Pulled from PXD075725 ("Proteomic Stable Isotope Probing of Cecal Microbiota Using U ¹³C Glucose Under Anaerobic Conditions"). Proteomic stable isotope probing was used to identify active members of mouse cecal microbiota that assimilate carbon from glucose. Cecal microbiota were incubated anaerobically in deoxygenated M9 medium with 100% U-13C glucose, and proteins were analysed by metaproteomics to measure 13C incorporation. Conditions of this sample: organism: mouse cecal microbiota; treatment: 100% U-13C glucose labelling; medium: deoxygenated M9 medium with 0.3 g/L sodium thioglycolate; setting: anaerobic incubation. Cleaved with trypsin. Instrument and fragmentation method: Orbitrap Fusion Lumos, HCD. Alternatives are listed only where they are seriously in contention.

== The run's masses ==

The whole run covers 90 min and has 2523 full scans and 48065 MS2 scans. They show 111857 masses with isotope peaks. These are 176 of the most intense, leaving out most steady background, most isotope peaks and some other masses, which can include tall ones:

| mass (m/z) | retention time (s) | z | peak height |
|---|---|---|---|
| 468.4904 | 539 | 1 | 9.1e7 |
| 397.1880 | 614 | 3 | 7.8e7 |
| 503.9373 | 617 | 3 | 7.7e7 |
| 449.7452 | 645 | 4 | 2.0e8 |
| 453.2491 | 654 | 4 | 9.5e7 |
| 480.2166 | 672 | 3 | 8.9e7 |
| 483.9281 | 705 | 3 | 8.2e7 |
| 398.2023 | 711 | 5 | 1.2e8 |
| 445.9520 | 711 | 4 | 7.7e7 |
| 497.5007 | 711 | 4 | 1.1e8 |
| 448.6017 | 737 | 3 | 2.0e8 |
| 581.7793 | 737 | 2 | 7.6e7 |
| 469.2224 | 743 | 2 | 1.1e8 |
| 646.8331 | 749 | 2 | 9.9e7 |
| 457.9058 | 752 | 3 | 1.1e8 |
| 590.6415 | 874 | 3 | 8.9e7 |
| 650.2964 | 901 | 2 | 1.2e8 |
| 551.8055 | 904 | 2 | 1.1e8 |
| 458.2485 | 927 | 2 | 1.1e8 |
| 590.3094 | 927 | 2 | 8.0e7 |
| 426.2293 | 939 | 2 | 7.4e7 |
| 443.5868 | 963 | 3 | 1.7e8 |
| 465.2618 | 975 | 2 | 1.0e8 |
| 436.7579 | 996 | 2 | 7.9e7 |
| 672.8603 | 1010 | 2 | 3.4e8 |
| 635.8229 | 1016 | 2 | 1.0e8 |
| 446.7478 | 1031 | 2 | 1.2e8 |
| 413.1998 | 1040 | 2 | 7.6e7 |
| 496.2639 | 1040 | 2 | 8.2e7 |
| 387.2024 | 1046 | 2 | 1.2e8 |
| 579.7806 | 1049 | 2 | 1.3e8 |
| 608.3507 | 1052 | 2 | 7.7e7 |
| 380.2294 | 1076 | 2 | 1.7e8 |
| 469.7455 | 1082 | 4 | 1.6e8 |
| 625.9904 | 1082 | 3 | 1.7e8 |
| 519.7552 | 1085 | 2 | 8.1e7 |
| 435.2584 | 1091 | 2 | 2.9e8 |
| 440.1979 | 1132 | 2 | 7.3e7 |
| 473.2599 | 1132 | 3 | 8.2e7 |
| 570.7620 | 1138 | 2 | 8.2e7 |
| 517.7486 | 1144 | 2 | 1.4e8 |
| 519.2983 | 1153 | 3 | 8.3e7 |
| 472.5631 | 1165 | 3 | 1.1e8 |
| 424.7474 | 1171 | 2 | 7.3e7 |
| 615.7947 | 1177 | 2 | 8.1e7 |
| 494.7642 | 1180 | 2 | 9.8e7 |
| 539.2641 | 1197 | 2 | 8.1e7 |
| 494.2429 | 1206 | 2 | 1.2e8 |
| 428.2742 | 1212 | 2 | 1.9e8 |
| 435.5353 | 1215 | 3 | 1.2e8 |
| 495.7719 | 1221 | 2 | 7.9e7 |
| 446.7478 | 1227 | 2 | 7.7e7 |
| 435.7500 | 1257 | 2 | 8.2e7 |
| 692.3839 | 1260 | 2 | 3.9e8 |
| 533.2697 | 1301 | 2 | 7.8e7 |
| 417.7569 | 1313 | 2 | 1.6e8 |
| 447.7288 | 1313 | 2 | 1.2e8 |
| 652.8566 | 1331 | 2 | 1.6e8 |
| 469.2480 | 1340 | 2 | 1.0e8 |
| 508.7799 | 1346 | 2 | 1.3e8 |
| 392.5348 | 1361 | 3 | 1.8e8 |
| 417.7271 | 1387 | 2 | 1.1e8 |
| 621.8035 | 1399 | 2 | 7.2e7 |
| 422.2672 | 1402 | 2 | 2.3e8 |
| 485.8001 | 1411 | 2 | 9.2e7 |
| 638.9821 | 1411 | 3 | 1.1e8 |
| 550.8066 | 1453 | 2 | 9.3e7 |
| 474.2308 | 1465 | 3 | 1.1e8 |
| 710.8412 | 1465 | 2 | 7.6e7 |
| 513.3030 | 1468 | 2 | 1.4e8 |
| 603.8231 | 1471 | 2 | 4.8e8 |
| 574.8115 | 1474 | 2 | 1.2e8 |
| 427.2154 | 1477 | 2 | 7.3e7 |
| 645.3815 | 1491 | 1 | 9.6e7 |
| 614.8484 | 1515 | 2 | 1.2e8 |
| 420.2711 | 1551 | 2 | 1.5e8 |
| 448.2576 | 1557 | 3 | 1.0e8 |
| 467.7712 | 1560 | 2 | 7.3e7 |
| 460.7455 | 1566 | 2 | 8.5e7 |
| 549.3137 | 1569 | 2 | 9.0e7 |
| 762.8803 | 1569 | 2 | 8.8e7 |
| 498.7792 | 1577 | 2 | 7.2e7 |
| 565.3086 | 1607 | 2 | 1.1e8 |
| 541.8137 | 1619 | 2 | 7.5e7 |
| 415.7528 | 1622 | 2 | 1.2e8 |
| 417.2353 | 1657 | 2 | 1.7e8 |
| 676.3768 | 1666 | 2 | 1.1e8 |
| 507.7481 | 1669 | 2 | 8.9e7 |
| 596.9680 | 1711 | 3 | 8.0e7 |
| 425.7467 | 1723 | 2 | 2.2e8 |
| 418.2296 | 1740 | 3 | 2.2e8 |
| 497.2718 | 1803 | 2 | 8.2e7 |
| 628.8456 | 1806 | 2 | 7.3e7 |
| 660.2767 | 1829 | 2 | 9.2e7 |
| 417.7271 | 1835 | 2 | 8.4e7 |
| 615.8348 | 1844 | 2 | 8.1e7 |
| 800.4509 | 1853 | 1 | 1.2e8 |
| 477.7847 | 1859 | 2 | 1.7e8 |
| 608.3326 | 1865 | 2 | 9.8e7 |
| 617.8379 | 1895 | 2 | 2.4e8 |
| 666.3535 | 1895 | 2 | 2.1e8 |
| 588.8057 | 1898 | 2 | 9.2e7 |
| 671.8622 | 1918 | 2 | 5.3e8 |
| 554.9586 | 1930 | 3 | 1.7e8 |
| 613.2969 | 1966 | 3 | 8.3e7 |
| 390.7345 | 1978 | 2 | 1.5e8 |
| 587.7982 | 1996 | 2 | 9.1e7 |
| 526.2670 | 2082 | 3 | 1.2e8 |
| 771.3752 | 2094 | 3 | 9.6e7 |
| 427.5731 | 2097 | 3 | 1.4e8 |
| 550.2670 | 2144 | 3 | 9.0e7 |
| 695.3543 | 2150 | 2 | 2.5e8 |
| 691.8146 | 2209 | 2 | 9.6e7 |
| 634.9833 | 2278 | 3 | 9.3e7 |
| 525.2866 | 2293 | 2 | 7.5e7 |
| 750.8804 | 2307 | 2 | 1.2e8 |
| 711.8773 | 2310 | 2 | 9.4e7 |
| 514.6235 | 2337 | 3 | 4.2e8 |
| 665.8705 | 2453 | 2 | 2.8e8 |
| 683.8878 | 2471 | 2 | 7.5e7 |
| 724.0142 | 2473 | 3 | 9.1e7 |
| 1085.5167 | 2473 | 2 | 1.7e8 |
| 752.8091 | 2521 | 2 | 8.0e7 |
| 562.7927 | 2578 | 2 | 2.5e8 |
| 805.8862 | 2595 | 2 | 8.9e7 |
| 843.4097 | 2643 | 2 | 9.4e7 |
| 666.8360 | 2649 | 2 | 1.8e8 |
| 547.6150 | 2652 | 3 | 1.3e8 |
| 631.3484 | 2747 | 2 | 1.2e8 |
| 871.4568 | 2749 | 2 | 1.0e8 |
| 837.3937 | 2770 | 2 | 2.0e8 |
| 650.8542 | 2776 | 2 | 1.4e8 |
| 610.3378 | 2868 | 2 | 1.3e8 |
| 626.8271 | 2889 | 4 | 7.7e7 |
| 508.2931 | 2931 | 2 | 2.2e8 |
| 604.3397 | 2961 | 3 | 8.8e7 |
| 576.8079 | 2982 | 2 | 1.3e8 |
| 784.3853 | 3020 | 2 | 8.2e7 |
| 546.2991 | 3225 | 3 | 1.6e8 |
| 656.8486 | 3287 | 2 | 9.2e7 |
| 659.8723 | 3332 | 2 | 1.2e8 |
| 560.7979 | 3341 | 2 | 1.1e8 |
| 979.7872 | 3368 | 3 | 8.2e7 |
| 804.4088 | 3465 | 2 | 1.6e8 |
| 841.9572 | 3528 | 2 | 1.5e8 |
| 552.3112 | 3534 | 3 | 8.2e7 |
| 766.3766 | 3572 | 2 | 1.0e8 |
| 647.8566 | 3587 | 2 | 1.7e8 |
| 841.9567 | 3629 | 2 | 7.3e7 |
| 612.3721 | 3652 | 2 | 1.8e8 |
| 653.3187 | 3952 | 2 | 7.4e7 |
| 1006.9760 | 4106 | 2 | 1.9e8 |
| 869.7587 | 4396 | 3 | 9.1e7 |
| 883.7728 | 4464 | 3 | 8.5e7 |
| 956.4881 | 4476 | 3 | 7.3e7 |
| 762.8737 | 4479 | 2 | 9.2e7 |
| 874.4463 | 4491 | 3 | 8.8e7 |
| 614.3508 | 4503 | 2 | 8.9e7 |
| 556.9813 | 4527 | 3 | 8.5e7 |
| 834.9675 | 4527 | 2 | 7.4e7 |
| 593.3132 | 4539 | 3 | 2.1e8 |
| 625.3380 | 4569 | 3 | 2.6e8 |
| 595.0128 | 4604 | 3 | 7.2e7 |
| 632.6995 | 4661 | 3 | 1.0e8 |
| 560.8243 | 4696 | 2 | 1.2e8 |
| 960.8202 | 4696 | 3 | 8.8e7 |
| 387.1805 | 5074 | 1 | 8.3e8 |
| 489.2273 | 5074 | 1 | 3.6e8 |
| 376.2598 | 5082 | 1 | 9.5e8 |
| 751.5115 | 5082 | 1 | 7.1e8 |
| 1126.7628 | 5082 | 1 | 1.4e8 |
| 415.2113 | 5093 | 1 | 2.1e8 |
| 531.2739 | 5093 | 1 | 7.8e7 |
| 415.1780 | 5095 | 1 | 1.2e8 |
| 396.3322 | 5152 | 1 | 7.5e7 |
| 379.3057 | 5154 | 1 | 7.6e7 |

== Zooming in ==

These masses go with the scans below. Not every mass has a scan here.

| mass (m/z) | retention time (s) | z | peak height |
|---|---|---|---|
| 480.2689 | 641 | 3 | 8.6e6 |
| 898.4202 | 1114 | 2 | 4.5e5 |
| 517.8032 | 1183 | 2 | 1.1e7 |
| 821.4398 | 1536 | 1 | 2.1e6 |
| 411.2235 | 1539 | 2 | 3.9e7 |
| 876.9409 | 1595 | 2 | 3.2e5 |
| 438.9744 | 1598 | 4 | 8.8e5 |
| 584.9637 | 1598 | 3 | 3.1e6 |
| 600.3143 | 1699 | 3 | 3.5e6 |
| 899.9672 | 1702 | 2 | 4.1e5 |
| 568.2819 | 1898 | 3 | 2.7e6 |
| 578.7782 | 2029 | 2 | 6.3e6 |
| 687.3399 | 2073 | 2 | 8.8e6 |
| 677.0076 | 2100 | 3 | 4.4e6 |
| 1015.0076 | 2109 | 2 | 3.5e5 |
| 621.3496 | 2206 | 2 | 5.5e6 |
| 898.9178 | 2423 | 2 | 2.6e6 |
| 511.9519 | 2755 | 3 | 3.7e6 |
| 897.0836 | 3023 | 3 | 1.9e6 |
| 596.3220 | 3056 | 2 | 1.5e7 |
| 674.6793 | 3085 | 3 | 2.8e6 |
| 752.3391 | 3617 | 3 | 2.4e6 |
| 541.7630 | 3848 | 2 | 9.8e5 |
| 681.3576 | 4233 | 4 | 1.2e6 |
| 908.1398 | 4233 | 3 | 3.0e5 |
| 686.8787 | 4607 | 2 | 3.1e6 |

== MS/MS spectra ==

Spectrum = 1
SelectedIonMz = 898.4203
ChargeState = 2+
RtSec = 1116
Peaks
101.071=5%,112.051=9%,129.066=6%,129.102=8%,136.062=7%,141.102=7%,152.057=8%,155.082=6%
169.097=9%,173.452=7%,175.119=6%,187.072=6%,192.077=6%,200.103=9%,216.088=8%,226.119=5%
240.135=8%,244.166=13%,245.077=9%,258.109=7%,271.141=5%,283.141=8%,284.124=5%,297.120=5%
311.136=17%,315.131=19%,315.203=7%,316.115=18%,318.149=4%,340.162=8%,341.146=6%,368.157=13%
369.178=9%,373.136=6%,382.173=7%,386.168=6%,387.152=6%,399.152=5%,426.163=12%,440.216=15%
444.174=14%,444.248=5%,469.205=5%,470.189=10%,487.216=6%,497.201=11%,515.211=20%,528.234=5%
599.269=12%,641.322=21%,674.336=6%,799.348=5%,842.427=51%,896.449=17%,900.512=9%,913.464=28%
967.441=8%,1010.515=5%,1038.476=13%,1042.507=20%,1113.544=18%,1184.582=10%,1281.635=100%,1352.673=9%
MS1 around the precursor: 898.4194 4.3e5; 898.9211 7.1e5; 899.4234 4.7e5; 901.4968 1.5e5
Proposed peptide: GAADEAPAAEAPATEEAPK [0.99]
Fragment assignments: a2 = 101.071 | b2 = 129.066 | y1-H2O = 129.102 | internal-AP-CO = 141.102 | internal-AP = 169.097 | internal-AD = 187.072 | b3 = 200.103 | internal-APA = 240.135 | y2 = 244.166 | internal-DE = 245.077 | internal-AAD = 258.109 | b4-H2O = 297.120 | b4 = 315.131 | y3 = 315.203 | internal-ADE = 316.115 | internal-EAPA = 369.178 | internal-AADE = 387.152 | b5-H2O = 426.163 | internal-PAAEA = 440.216 | b5 = 444.174 | y4 = 444.248 | a6 = 487.216 | b6-H2O = 497.201 | b6 = 515.211 | internal-PATEE = 528.234 | internal-PATEEA = 599.269 | y13 2+ = 641.322 | y6 = 674.336 | y8 = 842.427 | y9 = 913.464 | y10 = 1042.507 | y11 = 1113.544 | y12 = 1184.582 | y13 = 1281.635 | y14 = 1352.673

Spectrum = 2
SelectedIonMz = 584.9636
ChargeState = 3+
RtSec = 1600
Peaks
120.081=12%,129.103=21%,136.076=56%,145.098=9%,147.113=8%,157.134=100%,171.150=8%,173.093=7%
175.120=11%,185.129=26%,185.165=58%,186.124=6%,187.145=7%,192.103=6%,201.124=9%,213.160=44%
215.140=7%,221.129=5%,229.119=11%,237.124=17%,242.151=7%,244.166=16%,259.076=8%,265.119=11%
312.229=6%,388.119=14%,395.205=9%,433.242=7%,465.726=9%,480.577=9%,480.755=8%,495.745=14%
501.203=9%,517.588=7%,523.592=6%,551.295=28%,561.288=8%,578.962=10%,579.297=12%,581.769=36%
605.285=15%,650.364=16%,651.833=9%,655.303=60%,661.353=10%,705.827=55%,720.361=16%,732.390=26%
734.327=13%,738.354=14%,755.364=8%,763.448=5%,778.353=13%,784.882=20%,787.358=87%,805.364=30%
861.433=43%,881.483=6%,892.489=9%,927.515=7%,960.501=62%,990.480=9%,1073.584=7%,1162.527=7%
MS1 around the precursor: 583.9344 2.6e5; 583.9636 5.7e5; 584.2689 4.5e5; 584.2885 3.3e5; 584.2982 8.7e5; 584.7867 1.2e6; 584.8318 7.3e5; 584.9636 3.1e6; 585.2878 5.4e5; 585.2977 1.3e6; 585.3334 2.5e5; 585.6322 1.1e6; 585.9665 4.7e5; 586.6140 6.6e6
Proposed peptide: ALEHEIDRLDSETPK [0.99]
Fragment assignments: y1-H2O = 129.103 | y1 = 147.113 | a2 = 157.134 | b2 = 185.129 | y4-NH3 2+ = 229.119 | y2 = 244.166 | y7 2+ = 395.205 | y12 3+ = 480.577 | y13 3+ = 523.592 | y5 = 561.288 | parent-H2O 3+ = 578.962 | parent-NH3 3+ = 579.297 | y11 2+ = 651.833 | y12 2+ = 720.361 | b13 2+ = 755.364 | y13 2+ = 784.882

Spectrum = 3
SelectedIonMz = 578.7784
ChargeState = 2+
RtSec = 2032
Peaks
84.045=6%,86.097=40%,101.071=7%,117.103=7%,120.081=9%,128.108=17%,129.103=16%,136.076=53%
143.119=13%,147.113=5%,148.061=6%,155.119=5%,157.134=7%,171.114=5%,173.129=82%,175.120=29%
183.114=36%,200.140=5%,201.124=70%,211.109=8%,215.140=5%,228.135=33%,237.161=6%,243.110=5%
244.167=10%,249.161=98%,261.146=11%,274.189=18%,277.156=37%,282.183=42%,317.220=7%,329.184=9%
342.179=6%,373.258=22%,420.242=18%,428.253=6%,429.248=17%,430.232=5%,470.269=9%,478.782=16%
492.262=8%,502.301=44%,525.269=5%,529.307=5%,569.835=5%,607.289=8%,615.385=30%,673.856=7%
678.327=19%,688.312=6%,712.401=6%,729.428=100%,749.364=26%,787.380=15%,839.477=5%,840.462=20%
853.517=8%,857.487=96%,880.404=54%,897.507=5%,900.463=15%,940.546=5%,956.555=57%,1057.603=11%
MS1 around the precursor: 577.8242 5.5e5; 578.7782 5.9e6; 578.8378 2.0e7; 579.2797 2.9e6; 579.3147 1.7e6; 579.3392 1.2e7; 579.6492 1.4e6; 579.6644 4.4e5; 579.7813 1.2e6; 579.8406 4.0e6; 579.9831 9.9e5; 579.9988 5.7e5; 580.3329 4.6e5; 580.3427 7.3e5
Proposed peptide: YIMAADMVSR [0.99]
Fragment assignments: imm. L/I = 86.097 | imm. Y = 136.076 | y1 = 175.120 | a2 = 249.161 | b2 = 277.156 | y4 = 492.262 | y5 = 607.289 | y6 = 678.327 | y7 = 749.364 | y8 = 880.404

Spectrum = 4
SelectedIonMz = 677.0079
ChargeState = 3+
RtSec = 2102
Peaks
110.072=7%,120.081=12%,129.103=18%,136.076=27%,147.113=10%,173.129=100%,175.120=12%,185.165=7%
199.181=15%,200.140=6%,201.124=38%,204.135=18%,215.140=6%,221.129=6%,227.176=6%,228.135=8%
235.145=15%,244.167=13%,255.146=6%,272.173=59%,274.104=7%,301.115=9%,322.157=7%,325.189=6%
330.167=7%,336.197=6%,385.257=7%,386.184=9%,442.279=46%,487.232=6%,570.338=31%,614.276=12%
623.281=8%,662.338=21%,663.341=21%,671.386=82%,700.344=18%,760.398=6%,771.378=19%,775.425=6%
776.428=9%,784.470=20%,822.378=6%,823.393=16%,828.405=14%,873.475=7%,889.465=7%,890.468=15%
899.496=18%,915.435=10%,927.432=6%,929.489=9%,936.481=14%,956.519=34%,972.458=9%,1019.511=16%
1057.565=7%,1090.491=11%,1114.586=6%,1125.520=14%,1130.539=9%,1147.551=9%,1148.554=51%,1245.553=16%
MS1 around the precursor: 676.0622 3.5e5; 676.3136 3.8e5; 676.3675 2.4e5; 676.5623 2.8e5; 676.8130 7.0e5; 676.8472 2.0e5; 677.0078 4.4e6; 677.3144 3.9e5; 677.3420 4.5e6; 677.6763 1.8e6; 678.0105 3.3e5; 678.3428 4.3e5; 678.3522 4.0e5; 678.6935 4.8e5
Proposed peptide: TFHTGGVAGSGTGDITQGLPR [0.99]
Fragment assignments: imm. H = 110.072 | imm. F = 120.081 | y1 = 175.120 | internal-IT = 215.140 | a2 = 221.129 | internal-GVA = 228.135 | y2-NH3 = 255.146 | y2 = 272.173 | internal-TGD = 274.104 | internal-DIT = 330.167 | y6 2+ = 336.197 | y3 = 385.257 | b3 = 386.184 | y4 = 442.279 | b4 = 487.232 | y5 = 570.338 | b14-H2O 2+ = 614.276 | b14 2+ = 623.281 | y6 = 671.386 | b7 = 700.344 | b8 = 771.378 | y7 = 784.470 | b9 = 828.405 | y8 = 899.496 | b10 = 915.435 | y9 = 956.519 | b11 = 972.458 | y10 = 1057.565 | y11 = 1114.586 | b14 = 1245.553

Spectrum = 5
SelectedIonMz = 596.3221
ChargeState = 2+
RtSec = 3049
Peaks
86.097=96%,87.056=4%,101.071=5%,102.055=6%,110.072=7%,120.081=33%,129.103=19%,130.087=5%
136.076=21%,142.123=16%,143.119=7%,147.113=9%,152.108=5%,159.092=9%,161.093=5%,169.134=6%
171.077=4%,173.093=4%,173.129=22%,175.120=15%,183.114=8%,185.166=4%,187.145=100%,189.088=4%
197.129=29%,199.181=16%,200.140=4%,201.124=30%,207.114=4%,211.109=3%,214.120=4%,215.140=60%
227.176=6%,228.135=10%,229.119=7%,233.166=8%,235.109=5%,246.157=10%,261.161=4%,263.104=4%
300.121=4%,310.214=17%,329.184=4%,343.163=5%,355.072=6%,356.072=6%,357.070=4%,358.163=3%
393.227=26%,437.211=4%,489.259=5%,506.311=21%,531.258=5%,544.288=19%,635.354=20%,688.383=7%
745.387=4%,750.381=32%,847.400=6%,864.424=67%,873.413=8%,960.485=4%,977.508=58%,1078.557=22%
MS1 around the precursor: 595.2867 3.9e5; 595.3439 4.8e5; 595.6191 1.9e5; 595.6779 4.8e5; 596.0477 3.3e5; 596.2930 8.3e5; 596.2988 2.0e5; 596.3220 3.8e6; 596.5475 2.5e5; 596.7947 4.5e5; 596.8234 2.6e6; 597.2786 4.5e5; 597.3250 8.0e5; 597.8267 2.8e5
Proposed peptide: ITLNDEIFAR [0.99]
Fragment assignments: imm. L/I = 86.097 | imm. N = 87.056 | imm. E = 102.055 | imm. F = 120.081 | y1 = 175.120 | a2 = 187.145 | b2-H2O = 197.129 | internal-LN-CO = 200.140 | b2 = 215.140 | internal-LN = 228.135 | internal-IF-CO = 233.166 | y2 = 246.157 | internal-IF = 261.161 | b3-H2O = 310.214 | internal-TLN = 329.184 | internal-LND = 343.163 | internal-DEI = 358.163 | y3 = 393.227 | y8 2+ = 489.259 | y4 = 506.311 | y5 = 635.354 | y6 = 750.381 | y7-NH3 = 847.400 | y7 = 864.424 | y8-NH3 = 960.485 | y8 = 977.508 | y9 = 1078.557

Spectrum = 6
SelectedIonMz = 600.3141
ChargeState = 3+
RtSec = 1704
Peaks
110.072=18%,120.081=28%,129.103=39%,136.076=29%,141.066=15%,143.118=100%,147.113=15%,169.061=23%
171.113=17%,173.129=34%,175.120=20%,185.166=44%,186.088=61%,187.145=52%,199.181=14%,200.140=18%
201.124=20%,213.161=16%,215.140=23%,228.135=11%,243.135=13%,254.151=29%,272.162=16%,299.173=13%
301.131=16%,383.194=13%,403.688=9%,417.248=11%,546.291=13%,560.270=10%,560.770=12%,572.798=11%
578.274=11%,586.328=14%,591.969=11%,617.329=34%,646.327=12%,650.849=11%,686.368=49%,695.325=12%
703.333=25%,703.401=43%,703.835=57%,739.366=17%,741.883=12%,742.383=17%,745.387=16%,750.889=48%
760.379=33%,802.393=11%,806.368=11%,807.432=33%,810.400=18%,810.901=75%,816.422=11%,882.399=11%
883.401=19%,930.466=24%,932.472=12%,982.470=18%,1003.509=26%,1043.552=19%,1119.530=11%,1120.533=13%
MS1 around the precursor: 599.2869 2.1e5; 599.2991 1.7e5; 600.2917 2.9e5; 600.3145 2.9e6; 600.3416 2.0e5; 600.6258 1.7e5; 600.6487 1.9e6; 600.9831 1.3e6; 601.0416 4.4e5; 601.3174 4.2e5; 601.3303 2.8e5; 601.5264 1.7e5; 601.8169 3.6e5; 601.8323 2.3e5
Proposed peptide: ANLEAEKLNAQAEIER [0.99]
Fragment assignments: b2-NH3 = 169.061 | y1 = 175.120 | b2 = 186.088 | b3 = 299.173 | y3 = 417.248 | y4 = 546.291 | y10 2+ = 586.328 | y5 = 617.329 | y11 2+ = 650.849 | y12 2+ = 686.368 | b7-NH3 = 739.366 | y13-H2O 2+ = 741.883 | y13-NH3 2+ = 742.383 | y6 = 745.387 | y13 2+ = 750.889 | y14 2+ = 807.432 | y7 = 816.422 | y8 = 930.466 | y9 = 1043.552

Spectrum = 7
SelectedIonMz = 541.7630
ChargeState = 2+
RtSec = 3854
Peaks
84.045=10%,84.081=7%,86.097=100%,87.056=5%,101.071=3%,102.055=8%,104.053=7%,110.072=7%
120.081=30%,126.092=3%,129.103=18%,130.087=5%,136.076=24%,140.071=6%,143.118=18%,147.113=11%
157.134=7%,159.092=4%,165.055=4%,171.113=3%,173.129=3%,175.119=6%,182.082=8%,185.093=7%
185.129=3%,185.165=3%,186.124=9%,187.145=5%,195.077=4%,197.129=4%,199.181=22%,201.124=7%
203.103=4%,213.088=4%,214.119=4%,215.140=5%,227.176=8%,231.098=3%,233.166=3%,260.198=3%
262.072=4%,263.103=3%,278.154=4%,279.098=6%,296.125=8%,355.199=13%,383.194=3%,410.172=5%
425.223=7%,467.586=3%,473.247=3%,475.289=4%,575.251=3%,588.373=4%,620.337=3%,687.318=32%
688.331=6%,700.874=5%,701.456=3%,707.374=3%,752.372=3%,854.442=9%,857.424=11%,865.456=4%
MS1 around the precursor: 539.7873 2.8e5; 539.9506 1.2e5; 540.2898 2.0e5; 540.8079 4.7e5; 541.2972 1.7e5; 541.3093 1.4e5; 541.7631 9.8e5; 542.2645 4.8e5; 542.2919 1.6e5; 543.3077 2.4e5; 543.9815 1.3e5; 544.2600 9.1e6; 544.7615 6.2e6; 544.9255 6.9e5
Proposed peptide: KAVEDDFMK [0.30] / something unlisted [0.70]
Fragment assignments: imm. E-H2O = 84.045 | imm. K-NH3 = 84.081 | imm. E = 102.055 | imm. M = 104.053 | imm. F = 120.081 | y1-H2O = 129.103 | y1-NH3 = 130.087 | y1 = 147.113 | y2 = 278.154 | y3 = 425.223

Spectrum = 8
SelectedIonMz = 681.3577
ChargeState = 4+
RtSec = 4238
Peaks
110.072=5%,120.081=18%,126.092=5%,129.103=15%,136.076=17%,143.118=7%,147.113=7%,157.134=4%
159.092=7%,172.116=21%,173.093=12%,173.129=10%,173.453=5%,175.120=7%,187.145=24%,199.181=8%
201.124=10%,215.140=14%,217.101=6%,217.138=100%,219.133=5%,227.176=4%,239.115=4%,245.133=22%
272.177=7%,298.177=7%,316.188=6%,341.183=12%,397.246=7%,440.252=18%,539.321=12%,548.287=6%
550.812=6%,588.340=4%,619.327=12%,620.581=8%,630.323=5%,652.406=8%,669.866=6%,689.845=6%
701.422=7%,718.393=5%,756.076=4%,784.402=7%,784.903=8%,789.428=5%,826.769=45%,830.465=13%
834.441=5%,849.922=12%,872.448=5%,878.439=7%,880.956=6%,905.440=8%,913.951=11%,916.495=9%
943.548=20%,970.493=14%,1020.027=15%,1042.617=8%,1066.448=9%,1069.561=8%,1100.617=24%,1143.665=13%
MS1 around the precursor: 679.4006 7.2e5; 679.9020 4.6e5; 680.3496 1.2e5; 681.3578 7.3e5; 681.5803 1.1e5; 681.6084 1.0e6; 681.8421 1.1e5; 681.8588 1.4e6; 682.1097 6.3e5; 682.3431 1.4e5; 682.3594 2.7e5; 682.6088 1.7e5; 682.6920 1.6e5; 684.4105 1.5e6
Proposed peptide: MLPDKVVIQMNDTHPTLAVAELMR [0.99]
Fragment assignments: imm. H = 110.072 | y1 = 175.120 | internal-TL-CO = 187.145 | internal-TL = 215.140 | a2 = 217.138 | internal-TH = 239.115 | b2 = 245.133 | internal-PDK = 341.183 | b8-NH3 2+ = 440.252 | internal-PDKVV = 539.321 | y4 = 548.287 | y10 2+ = 550.812 | y5 = 619.327 | internal-PDKVVI = 652.406 | y12 2+ = 669.866 | y6 = 718.393 | y20 3+ = 756.076 | y14 2+ = 784.402 | y14 2+ 13C = 784.903 | y7 = 789.428 | y22 3+ = 826.769 | y15 2+ = 849.922 | y16-NH3 2+ = 905.440 | y16 2+ = 913.951 | y17 2+ = 970.493 | y18 2+ = 1020.027 | y19 2+ = 1069.561 | y10 = 1100.617

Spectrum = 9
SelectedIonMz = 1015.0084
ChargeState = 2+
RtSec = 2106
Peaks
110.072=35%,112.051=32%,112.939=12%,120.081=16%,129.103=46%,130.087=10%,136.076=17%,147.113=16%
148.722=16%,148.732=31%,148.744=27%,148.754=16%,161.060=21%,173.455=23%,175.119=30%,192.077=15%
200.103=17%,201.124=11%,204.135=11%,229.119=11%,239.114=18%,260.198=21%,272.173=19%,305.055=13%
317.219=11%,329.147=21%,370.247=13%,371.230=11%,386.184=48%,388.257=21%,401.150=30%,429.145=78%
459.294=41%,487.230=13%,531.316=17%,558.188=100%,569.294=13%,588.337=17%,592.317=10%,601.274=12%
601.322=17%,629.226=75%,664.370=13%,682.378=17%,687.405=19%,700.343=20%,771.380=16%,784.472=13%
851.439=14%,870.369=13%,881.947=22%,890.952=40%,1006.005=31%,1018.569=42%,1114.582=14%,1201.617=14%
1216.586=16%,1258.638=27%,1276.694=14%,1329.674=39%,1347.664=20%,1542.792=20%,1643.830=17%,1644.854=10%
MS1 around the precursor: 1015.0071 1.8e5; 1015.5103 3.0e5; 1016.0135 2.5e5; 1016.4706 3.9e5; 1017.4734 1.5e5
The same neutral mass as scan 4, at another charge and at about the same time. Recurring here: that scan's b3, b4, b7, b8, y1, y2, y7 and y11.
Proposed peptide: TFHTGGVAGSGTGDITQGLPR [0.99]
Fragment assignments: imm. H = 110.072 | imm. F = 120.081 | y1 = 175.119 | y2 = 272.173 | b3 = 386.184 | b4 = 487.230 | y12-H2O 2+ = 592.317 | b6 = 601.274 | b7 = 700.343 | b8 = 771.380 | y7 = 784.472 | y19-H2O 2+ = 881.947 | y19 2+ = 890.952 | parent-H2O 2+ = 1006.005 | y11 = 1114.582 | y12 = 1201.617 | y13 = 1258.638 | y14 = 1329.674 | y17 = 1542.792 | y18 = 1643.830

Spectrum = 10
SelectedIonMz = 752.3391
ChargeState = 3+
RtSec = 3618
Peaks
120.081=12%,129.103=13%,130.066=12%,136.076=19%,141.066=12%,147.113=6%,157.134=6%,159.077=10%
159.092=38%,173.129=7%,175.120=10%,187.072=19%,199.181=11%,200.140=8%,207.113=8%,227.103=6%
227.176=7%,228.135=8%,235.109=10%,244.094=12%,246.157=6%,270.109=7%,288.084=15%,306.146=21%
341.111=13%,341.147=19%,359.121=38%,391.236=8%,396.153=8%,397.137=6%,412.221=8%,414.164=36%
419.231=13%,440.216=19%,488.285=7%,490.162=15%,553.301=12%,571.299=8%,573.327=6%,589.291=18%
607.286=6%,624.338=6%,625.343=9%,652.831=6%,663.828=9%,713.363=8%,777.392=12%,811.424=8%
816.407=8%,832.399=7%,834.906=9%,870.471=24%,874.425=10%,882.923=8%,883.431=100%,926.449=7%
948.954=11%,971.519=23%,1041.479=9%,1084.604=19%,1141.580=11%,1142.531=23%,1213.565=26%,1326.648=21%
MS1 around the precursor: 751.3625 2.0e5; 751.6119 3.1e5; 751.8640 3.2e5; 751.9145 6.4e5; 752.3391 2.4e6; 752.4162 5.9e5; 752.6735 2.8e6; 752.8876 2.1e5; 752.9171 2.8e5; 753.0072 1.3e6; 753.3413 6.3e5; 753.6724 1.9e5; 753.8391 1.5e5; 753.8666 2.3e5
Proposed peptide: ADGDMPDGAVLATDDWHEIAR [0.99]
Fragment assignments: a2 = 159.077 | imm. W = 159.092 | y1 = 175.120 | b2 = 187.072 | internal-GAV = 228.135 | b3 = 244.094 | y2 = 246.157 | internal-PDG = 270.109 | internal-DGD = 288.084 | b4-H2O = 341.111 | internal-PDGA = 341.147 | b4 = 359.121 | internal-PDGAV = 440.216 | y4 = 488.285 | b5 = 490.162 | internal-PDGAVL = 553.301 | y10 2+ = 607.286 | y5 = 625.343 | y11 2+ = 663.828 | y12 2+ = 713.363 | y14 2+ = 777.392 | y6 = 811.424 | y15 2+ = 834.906 | y16-H2O 2+ = 874.425 | y16 2+ = 883.431 | y7 = 926.449 | y17 2+ = 948.954 | y8 = 1041.479 | y9 = 1142.531 | y10 = 1213.565 | y11 = 1326.648

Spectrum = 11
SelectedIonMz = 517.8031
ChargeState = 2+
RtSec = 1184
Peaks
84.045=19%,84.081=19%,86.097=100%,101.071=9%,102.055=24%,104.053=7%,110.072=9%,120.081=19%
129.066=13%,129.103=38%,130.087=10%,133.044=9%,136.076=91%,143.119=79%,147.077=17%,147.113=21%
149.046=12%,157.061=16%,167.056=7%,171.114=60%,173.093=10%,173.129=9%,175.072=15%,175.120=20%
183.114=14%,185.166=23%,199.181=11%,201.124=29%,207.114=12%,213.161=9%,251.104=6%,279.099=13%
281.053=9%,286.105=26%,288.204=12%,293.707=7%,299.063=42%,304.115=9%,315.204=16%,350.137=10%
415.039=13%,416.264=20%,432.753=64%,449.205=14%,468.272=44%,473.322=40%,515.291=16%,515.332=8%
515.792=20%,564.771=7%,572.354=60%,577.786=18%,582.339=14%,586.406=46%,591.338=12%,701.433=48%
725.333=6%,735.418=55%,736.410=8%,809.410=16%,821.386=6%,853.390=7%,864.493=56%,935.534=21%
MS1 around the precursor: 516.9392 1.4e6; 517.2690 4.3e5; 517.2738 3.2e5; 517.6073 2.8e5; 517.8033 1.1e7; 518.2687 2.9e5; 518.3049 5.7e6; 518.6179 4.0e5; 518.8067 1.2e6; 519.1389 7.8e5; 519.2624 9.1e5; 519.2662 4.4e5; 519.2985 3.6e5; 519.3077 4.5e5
Proposed peptide: VAYDLGLRK [0.99]
Fragment assignments: imm. K-NH3 = 84.081 | imm. L/I = 86.097 | y1-H2O = 129.103 | y1-NH3 = 130.087 | imm. Y = 136.076 | a2 = 143.119 | y1 = 147.113 | b2 = 171.114 | internal-YD-CO = 251.104 | internal-YD = 279.099 | y5 2+ = 293.707 | internal-AYD = 350.137 | y7 2+ = 432.753 | b4 = 449.205 | y8 2+ = 468.272 | y4 = 473.322 | y5 = 586.406 | y6 = 701.433 | y7 = 864.493 | y8 = 935.534
Probably mixed in: LRAPGSIGAC[Carbamidomethyl]SYPAK (3+, m/z 516.60): y3 = 315.204 | b6 = 582.339 | y6 = 725.333 | y8 = 853.390

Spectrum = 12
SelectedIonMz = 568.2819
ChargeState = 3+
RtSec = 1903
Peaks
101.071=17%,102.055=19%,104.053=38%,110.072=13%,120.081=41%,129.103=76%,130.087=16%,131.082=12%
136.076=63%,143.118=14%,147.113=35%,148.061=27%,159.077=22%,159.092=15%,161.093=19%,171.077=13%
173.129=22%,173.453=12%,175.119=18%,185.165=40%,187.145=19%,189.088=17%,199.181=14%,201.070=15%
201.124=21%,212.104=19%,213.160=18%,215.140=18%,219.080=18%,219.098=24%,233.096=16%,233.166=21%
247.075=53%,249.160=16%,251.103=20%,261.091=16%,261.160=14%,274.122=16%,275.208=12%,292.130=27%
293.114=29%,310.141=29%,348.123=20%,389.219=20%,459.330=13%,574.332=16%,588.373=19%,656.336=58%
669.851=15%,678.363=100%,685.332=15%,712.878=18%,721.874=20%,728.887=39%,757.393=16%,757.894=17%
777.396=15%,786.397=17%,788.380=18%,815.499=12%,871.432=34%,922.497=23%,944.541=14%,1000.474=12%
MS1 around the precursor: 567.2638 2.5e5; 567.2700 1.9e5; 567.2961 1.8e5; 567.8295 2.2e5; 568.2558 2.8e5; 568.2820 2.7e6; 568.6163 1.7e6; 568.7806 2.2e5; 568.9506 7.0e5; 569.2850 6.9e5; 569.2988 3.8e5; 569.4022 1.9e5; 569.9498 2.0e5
Proposed peptide: no reliable match

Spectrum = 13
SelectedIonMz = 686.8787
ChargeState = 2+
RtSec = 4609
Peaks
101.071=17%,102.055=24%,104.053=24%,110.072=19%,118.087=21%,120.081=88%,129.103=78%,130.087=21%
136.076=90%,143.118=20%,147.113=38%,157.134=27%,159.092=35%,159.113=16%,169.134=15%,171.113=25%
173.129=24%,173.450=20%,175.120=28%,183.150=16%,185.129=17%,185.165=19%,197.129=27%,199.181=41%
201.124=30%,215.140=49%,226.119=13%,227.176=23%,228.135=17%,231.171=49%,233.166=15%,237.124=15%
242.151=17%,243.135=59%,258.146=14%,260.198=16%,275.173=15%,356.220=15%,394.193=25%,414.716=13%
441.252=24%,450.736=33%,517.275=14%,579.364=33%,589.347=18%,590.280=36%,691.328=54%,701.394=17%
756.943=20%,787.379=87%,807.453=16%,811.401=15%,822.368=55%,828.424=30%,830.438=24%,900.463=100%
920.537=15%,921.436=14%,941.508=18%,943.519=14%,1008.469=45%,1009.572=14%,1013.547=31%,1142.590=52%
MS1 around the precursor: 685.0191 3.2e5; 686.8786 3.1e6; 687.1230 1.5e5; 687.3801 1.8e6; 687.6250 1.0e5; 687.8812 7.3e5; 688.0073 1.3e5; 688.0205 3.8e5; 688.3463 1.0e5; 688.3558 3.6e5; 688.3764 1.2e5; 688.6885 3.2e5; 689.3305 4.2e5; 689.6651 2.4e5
Proposed peptide: KGDGAMQVIIELV [0.85] / something unlisted [0.15]
Fragment assignments: imm. Q = 101.071 | imm. E = 102.055 | imm. M = 104.053 | y1 = 118.087 | y2 = 231.171 | internal-IIE = 356.220 | b8 2+ = 394.193 | b9 2+ = 450.736 | b8 = 787.379 | b9 = 900.463 | b10 = 1013.547 | b11 = 1142.590

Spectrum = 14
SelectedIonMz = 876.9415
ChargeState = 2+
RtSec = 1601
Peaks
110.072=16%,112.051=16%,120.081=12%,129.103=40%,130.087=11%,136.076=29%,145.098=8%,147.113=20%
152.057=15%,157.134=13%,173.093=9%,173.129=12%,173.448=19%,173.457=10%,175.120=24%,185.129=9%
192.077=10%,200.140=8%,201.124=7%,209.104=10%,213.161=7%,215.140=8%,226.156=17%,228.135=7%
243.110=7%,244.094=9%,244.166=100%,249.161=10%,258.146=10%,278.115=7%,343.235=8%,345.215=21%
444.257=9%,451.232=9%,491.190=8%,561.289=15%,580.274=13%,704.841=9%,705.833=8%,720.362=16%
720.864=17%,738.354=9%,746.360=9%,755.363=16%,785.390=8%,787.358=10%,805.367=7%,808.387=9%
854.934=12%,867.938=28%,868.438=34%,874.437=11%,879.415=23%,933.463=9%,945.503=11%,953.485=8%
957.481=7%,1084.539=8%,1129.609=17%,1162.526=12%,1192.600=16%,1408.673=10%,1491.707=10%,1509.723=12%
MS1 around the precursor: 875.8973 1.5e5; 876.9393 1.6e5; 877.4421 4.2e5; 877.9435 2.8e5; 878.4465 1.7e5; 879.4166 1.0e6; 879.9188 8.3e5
The same neutral mass as scan 2, at another charge and at about the same time. Shared peaks include scan 2's b2, b13 2+, y1, y2, y5 and y12 2+.
Proposed peptide: ALEHEIDRLDSETPK [0.99]
Fragment assignments: imm. H = 110.072 | y1-H2O = 129.103 | y1-NH3 = 130.087 | y1 = 147.113 | a2 = 157.134 | b2 = 185.129 | y2-H2O = 226.156 | y2 = 244.166 | y3 = 345.215 | b4 = 451.232 | y5 = 561.289 | b5 = 580.274 | b12 2+ = 704.841 | y12 2+ = 720.362 | y12 2+ 13C = 720.864 | b13-H2O 2+ = 746.360 | b13 2+ = 755.363 | b7 = 808.387 | parent-H2O 2+ = 867.938 | parent-NH3 2+ = 868.438 | y8 = 945.503 | b10 = 1192.600 | b12 = 1408.673 | b13-H2O = 1491.707 | b13 = 1509.723

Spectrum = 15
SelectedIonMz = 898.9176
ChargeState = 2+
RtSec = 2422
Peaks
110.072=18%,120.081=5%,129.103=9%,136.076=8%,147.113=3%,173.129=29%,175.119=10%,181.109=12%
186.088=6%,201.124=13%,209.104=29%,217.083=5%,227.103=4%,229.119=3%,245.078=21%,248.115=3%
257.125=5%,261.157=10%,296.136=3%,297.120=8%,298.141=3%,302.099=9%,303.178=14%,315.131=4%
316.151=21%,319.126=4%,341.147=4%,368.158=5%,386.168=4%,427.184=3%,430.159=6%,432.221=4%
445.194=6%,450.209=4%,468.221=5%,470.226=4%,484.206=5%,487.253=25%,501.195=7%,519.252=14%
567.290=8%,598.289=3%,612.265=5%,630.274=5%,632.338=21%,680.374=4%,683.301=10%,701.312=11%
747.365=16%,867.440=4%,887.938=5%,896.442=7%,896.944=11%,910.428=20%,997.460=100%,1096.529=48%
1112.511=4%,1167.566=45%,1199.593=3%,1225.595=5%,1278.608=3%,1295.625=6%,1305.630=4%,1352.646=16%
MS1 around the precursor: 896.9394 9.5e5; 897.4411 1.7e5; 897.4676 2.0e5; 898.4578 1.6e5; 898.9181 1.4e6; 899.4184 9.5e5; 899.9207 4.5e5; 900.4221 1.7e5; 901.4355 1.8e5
Proposed peptide: GAADEAPAAEAPATEEAPK selected as M+1 [0.30] / GAADAEPAAEAPATEEAPK selected as M+1 [0.05] / something unlisted [0.65]
Fragment assignments under the best match: y1-H2O = 129.103 | y1 = 147.113 | b4-H2O = 297.120 | internal-EAP = 298.141 | b4 = 315.131 | internal-EEAP = 427.184 | b7 = 612.265 | b8 = 683.301 | y9-NH3 = 896.442 | y11-NH3 = 1096.529 | y12-NH3 = 1167.566

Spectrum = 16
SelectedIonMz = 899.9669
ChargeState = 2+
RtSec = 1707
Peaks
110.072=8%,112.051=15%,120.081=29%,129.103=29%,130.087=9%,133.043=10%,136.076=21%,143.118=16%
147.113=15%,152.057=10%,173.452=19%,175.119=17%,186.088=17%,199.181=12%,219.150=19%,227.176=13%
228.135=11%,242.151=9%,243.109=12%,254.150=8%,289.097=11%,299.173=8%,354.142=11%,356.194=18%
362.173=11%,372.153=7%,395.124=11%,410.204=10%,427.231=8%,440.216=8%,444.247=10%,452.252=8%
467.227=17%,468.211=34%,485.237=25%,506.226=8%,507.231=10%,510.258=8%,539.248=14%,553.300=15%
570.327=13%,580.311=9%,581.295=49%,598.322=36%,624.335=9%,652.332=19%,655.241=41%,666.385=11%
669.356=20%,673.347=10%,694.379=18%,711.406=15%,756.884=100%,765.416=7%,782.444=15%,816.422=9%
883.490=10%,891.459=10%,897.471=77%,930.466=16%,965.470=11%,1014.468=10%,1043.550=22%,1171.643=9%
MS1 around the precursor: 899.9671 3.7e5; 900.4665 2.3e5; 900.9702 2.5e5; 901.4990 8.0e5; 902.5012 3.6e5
The same neutral mass as scan 6, at another charge and at about the same time. Recurring here: that scan's b2, b3, y1, y7, y8 and y9.
Proposed peptide: ANLEAEKLNAQAEIER [0.90]
Fragment assignments: y1 = 175.119 | b2 = 186.088 | b3 = 299.173 | b4-H2O = 410.204 | y7 = 816.422 | parent-NH3 2+ = 891.459 | y8 = 930.466 | y9 = 1043.550 | y10 = 1171.643

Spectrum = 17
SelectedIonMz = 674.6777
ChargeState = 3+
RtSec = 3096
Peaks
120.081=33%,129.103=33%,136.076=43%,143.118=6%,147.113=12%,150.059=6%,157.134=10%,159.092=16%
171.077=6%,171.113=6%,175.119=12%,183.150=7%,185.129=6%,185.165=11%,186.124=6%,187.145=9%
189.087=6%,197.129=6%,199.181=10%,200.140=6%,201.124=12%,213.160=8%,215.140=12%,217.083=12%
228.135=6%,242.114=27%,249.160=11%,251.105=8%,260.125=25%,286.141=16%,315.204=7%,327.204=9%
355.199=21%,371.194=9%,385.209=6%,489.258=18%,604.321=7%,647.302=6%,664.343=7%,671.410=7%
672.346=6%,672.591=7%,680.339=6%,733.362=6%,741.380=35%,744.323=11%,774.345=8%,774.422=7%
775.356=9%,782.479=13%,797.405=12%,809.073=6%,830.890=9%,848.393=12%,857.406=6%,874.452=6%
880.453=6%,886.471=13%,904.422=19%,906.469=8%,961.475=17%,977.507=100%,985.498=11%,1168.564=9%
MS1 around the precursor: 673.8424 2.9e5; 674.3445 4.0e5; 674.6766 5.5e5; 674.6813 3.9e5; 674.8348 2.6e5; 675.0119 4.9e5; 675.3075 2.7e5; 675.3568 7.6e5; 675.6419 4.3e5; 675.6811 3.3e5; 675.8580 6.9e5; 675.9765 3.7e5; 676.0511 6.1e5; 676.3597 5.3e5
Proposed peptide: KLDVDPEWANLPEEAPAK [0.90]
Fragment assignments: y1-H2O = 129.103 | y1 = 147.113 | imm. W = 159.092 | y2-H2O = 200.140 | y2-NH3 = 201.124 | y3 = 315.204 | y7 2+ = 371.194 | y7 = 741.380 | b7 = 797.405 | b10 = 1168.564
Probably mixed in: DGLVLDEPANFR (2+, m/z 673.34): y1 = 175.119 | b3 = 286.141 | b4 = 385.209 | y5 = 604.321 | y6 = 733.362 | y7 = 848.393 | y8 = 961.475

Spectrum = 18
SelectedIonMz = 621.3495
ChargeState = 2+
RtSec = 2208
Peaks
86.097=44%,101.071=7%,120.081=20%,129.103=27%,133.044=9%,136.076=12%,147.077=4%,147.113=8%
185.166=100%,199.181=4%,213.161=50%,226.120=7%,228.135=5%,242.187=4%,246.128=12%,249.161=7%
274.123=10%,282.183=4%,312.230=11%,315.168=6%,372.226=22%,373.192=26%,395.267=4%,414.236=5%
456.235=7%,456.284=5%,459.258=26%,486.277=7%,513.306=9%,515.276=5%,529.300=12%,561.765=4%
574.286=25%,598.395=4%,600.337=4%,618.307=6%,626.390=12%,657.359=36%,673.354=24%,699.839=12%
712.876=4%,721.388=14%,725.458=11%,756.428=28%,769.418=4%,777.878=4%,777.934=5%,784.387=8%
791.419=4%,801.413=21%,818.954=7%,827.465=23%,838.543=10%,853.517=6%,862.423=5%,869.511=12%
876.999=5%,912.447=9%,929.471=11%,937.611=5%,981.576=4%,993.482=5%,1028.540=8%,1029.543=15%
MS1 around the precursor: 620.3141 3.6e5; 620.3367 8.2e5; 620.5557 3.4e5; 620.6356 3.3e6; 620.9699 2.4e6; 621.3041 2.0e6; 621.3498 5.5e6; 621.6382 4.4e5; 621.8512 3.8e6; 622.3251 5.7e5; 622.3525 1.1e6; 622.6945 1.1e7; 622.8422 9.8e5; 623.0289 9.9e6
Proposed peptide: LVC[Carbamidomethyl]LVGAPEGVK [0.99]
Fragment assignments: imm. L/I = 86.097 | y1-H2O = 129.103 | imm. C(cam) = 133.044 | y1 = 147.113 | a2 = 185.166 | b2 = 213.161 | internal-GAP = 226.120 | internal-VGA = 228.135 | internal-C[Carbamidomethyl]L-CO = 246.128 | internal-C[Carbamidomethyl]L = 274.123 | b3 = 373.192 | y4-H2O = 414.236 | b4 = 486.277 | y10 2+ = 515.276 | y5 = 529.300 | y6 = 600.337 | y7 = 657.359 | y8 = 756.428 | y9 = 869.511 | y10 = 1029.543

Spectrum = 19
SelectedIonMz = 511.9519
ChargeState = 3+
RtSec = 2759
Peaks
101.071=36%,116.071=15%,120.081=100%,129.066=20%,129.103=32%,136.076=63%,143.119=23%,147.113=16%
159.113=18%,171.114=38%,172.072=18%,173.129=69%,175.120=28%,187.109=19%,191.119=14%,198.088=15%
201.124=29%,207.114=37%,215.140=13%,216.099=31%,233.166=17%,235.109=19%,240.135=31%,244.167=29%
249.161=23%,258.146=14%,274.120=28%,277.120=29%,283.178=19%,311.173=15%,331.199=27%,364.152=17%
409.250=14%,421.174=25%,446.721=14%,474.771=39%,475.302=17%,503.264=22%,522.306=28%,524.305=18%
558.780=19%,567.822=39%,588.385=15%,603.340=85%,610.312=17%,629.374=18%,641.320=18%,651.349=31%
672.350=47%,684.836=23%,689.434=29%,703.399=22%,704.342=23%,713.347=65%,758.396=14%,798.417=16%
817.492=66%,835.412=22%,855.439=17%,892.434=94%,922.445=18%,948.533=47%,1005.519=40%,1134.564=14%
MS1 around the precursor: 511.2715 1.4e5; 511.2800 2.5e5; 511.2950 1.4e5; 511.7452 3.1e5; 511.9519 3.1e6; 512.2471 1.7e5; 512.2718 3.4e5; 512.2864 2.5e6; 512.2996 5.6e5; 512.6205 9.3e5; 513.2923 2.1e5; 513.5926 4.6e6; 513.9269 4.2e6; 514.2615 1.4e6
Proposed peptide: GASLASVMGATLATKR [0.99]
Fragment assignments: a2 = 101.071 | b2 = 129.066 | y1 = 175.120 | b3-H2O = 198.088 | b3 = 216.099 | internal-ASV-H2O = 240.135 | internal-ASV = 258.146 | b4-H2O = 311.173 | y8 2+ = 409.250 | y9 2+ = 474.771 | y4 = 475.302 | y10 2+ = 524.305 | y11 2+ = 567.822 | y5 = 588.385 | y12 2+ = 603.340 | y6 = 689.434 | y14 2+ = 703.399 | y8 = 817.492 | y9 = 948.533

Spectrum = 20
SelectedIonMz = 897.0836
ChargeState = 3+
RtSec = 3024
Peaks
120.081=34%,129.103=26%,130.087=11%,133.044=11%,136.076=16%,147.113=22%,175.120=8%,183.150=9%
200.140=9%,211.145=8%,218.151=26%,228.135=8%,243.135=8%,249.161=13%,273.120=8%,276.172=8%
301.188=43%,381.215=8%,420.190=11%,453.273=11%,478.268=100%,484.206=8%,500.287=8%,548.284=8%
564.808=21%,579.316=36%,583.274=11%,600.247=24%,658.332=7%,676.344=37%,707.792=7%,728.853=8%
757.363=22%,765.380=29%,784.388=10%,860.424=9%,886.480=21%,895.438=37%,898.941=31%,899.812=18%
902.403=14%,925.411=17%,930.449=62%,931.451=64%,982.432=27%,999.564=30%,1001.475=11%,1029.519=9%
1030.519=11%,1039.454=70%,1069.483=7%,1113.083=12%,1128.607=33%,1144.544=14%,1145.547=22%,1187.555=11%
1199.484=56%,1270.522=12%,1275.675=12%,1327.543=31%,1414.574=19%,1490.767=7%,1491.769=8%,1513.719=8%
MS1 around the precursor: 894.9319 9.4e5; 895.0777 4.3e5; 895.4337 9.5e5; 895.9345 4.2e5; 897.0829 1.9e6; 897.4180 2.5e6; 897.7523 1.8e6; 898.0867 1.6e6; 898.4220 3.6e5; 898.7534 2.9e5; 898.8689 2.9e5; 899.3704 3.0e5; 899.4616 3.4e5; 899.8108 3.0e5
Proposed peptide: GSQFKQPLLEFSGAC[Carbamidomethyl]GGC[Carbamidomethyl]GETPYAK [0.75] / something unlisted [0.25]
Fragment assignments: imm. F = 120.081 | y1-H2O = 129.103 | y1-NH3 = 130.087 | imm. C(cam) = 133.044 | imm. Y = 136.076 | y1 = 147.113 | internal-PL-CO = 183.150 | y2-H2O = 200.140 | internal-PL = 211.145 | y2 = 218.151 | internal-LE = 243.135 | b3 = 273.120 | internal-FK = 276.172 | y3 = 381.215 | b4 = 420.190 | internal-PLLE = 453.273 | y4 = 478.268 | b9 2+ = 500.287 | b5 = 548.284 | b10 2+ = 564.808 | y5 = 579.316 | y11 2+ = 600.247 | b6-H2O = 658.332 | b6 = 676.344 | y14 2+ = 707.792 | y7 = 765.380 | b8 = 886.480 | y8 = 925.411 | y9 = 982.432 | b9 = 999.564 | y10 = 1039.454 | b10 = 1128.607 | y11 = 1199.484 | y12 = 1270.522 | b11 = 1275.675 | y13 = 1327.543 | y14 = 1414.574 | b14 = 1490.767 | b14 13C = 1491.769

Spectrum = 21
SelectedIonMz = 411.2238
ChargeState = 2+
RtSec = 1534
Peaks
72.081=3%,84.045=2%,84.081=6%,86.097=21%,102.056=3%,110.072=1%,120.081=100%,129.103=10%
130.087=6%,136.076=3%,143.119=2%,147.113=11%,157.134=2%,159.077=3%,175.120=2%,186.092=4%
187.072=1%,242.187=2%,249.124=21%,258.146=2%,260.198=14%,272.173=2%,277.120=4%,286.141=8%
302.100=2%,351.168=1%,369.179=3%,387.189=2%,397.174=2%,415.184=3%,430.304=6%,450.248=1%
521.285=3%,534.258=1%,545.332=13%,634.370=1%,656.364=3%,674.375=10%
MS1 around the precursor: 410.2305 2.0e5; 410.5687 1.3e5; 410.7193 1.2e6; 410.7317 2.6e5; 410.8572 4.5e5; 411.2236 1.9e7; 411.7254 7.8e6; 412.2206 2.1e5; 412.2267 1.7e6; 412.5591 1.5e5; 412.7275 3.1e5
Proposed peptide: FEDGILK [0.90]
Fragment assignments: imm. E-H2O = 84.045 | imm. K-NH3 = 84.081 | imm. L/I = 86.097 | imm. E = 102.056 | imm. F = 120.081 | y1-H2O = 129.103 | y1-NH3 = 130.087 | y1 = 147.113 | y2-H2O = 242.187 | a2 = 249.124 | y2 = 260.198 | b2 = 277.120 | internal-DGI = 286.141 | internal-EDG = 302.100 | internal-EDGI = 415.184 | y4 = 430.304 | y5 = 545.332 | y6-H2O = 656.364 | y6 = 674.375

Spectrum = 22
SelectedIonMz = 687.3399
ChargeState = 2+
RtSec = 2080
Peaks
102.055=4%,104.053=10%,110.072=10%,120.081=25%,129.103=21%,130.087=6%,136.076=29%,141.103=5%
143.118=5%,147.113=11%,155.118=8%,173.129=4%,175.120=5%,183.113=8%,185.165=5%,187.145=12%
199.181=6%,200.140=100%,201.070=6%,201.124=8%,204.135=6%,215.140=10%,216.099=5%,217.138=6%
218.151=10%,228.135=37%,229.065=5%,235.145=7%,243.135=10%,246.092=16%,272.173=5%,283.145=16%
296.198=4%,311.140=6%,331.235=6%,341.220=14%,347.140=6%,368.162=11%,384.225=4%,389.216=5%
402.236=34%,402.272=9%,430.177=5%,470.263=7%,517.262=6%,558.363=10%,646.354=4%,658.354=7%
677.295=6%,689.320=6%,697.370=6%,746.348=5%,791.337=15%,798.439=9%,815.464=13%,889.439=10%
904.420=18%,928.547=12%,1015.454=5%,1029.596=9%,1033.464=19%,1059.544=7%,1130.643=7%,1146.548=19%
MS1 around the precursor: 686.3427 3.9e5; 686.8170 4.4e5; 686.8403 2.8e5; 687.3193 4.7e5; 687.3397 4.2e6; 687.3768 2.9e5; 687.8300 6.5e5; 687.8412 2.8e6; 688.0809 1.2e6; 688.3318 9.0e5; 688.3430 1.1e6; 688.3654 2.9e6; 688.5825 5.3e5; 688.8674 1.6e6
Proposed peptide: NIIELNC[Carbamidomethyl]DPTGK [0.99]
Fragment assignments: imm. E = 102.055 | y1-H2O = 129.103 | y1-NH3 = 130.087 | y1 = 147.113 | a2 = 200.140 | y2 = 204.135 | internal-IE-CO = 215.140 | b2 = 228.135 | internal-IE = 243.135 | b3 = 341.220 | y4-H2O = 384.225 | y4 = 402.236 | b4 = 470.263 | y5 = 517.262 | y6 = 677.295 | y7 = 791.337 | y8 = 904.420 | y9-H2O = 1015.454 | y9 = 1033.464 | y10 = 1146.548

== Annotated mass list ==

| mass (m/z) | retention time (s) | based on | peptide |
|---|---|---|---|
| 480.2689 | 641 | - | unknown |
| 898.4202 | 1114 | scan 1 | GAADEAPAAEAPATEEAPK |
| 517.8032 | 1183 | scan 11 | VAYDLGLRK |
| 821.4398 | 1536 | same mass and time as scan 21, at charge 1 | FEDGILK |
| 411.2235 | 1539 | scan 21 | FEDGILK |
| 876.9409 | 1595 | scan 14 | ALEHEIDRLDSETPK |
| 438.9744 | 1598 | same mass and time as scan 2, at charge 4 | ALEHEIDRLDSETPK |
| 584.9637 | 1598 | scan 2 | ALEHEIDRLDSETPK |
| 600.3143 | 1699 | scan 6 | ANLEAEKLNAQAEIER |
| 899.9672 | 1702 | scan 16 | ANLEAEKLNAQAEIER |
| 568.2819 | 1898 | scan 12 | unknown |
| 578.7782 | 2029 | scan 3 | YIMAADMVSR |
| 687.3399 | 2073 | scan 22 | NIIELNC[Carbamidomethyl]DPTGK |
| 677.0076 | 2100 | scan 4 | TFHTGGVAGSGTGDITQGLPR |
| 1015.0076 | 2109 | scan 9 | TFHTGGVAGSGTGDITQGLPR |
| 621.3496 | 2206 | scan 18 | LVC[Carbamidomethyl]LVGAPEGVK |
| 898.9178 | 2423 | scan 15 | GAADEAPAAEAPATEEAPK selected as M+1 (only a guess) |
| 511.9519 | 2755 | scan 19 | GASLASVMGATLATKR |
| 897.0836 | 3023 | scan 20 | GSQFKQPLLEFSGAC[Carbamidomethyl]GGC[Carbamidomethyl]GETPYAK (uncertain) |
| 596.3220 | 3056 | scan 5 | ITLNDEIFAR |
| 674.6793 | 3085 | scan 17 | KLDVDPEWANLPEEAPAK |
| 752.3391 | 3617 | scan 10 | ADGDMPDGAVLATDDWHEIAR |
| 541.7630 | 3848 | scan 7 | KAVEDDFMK (only a guess) |
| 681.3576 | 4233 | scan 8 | MLPDKVVIQMNDTHPTLAVAELMR |
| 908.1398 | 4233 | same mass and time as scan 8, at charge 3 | MLPDKVVIQMNDTHPTLAVAELMR |
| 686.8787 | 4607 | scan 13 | KGDGAMQVIIELV |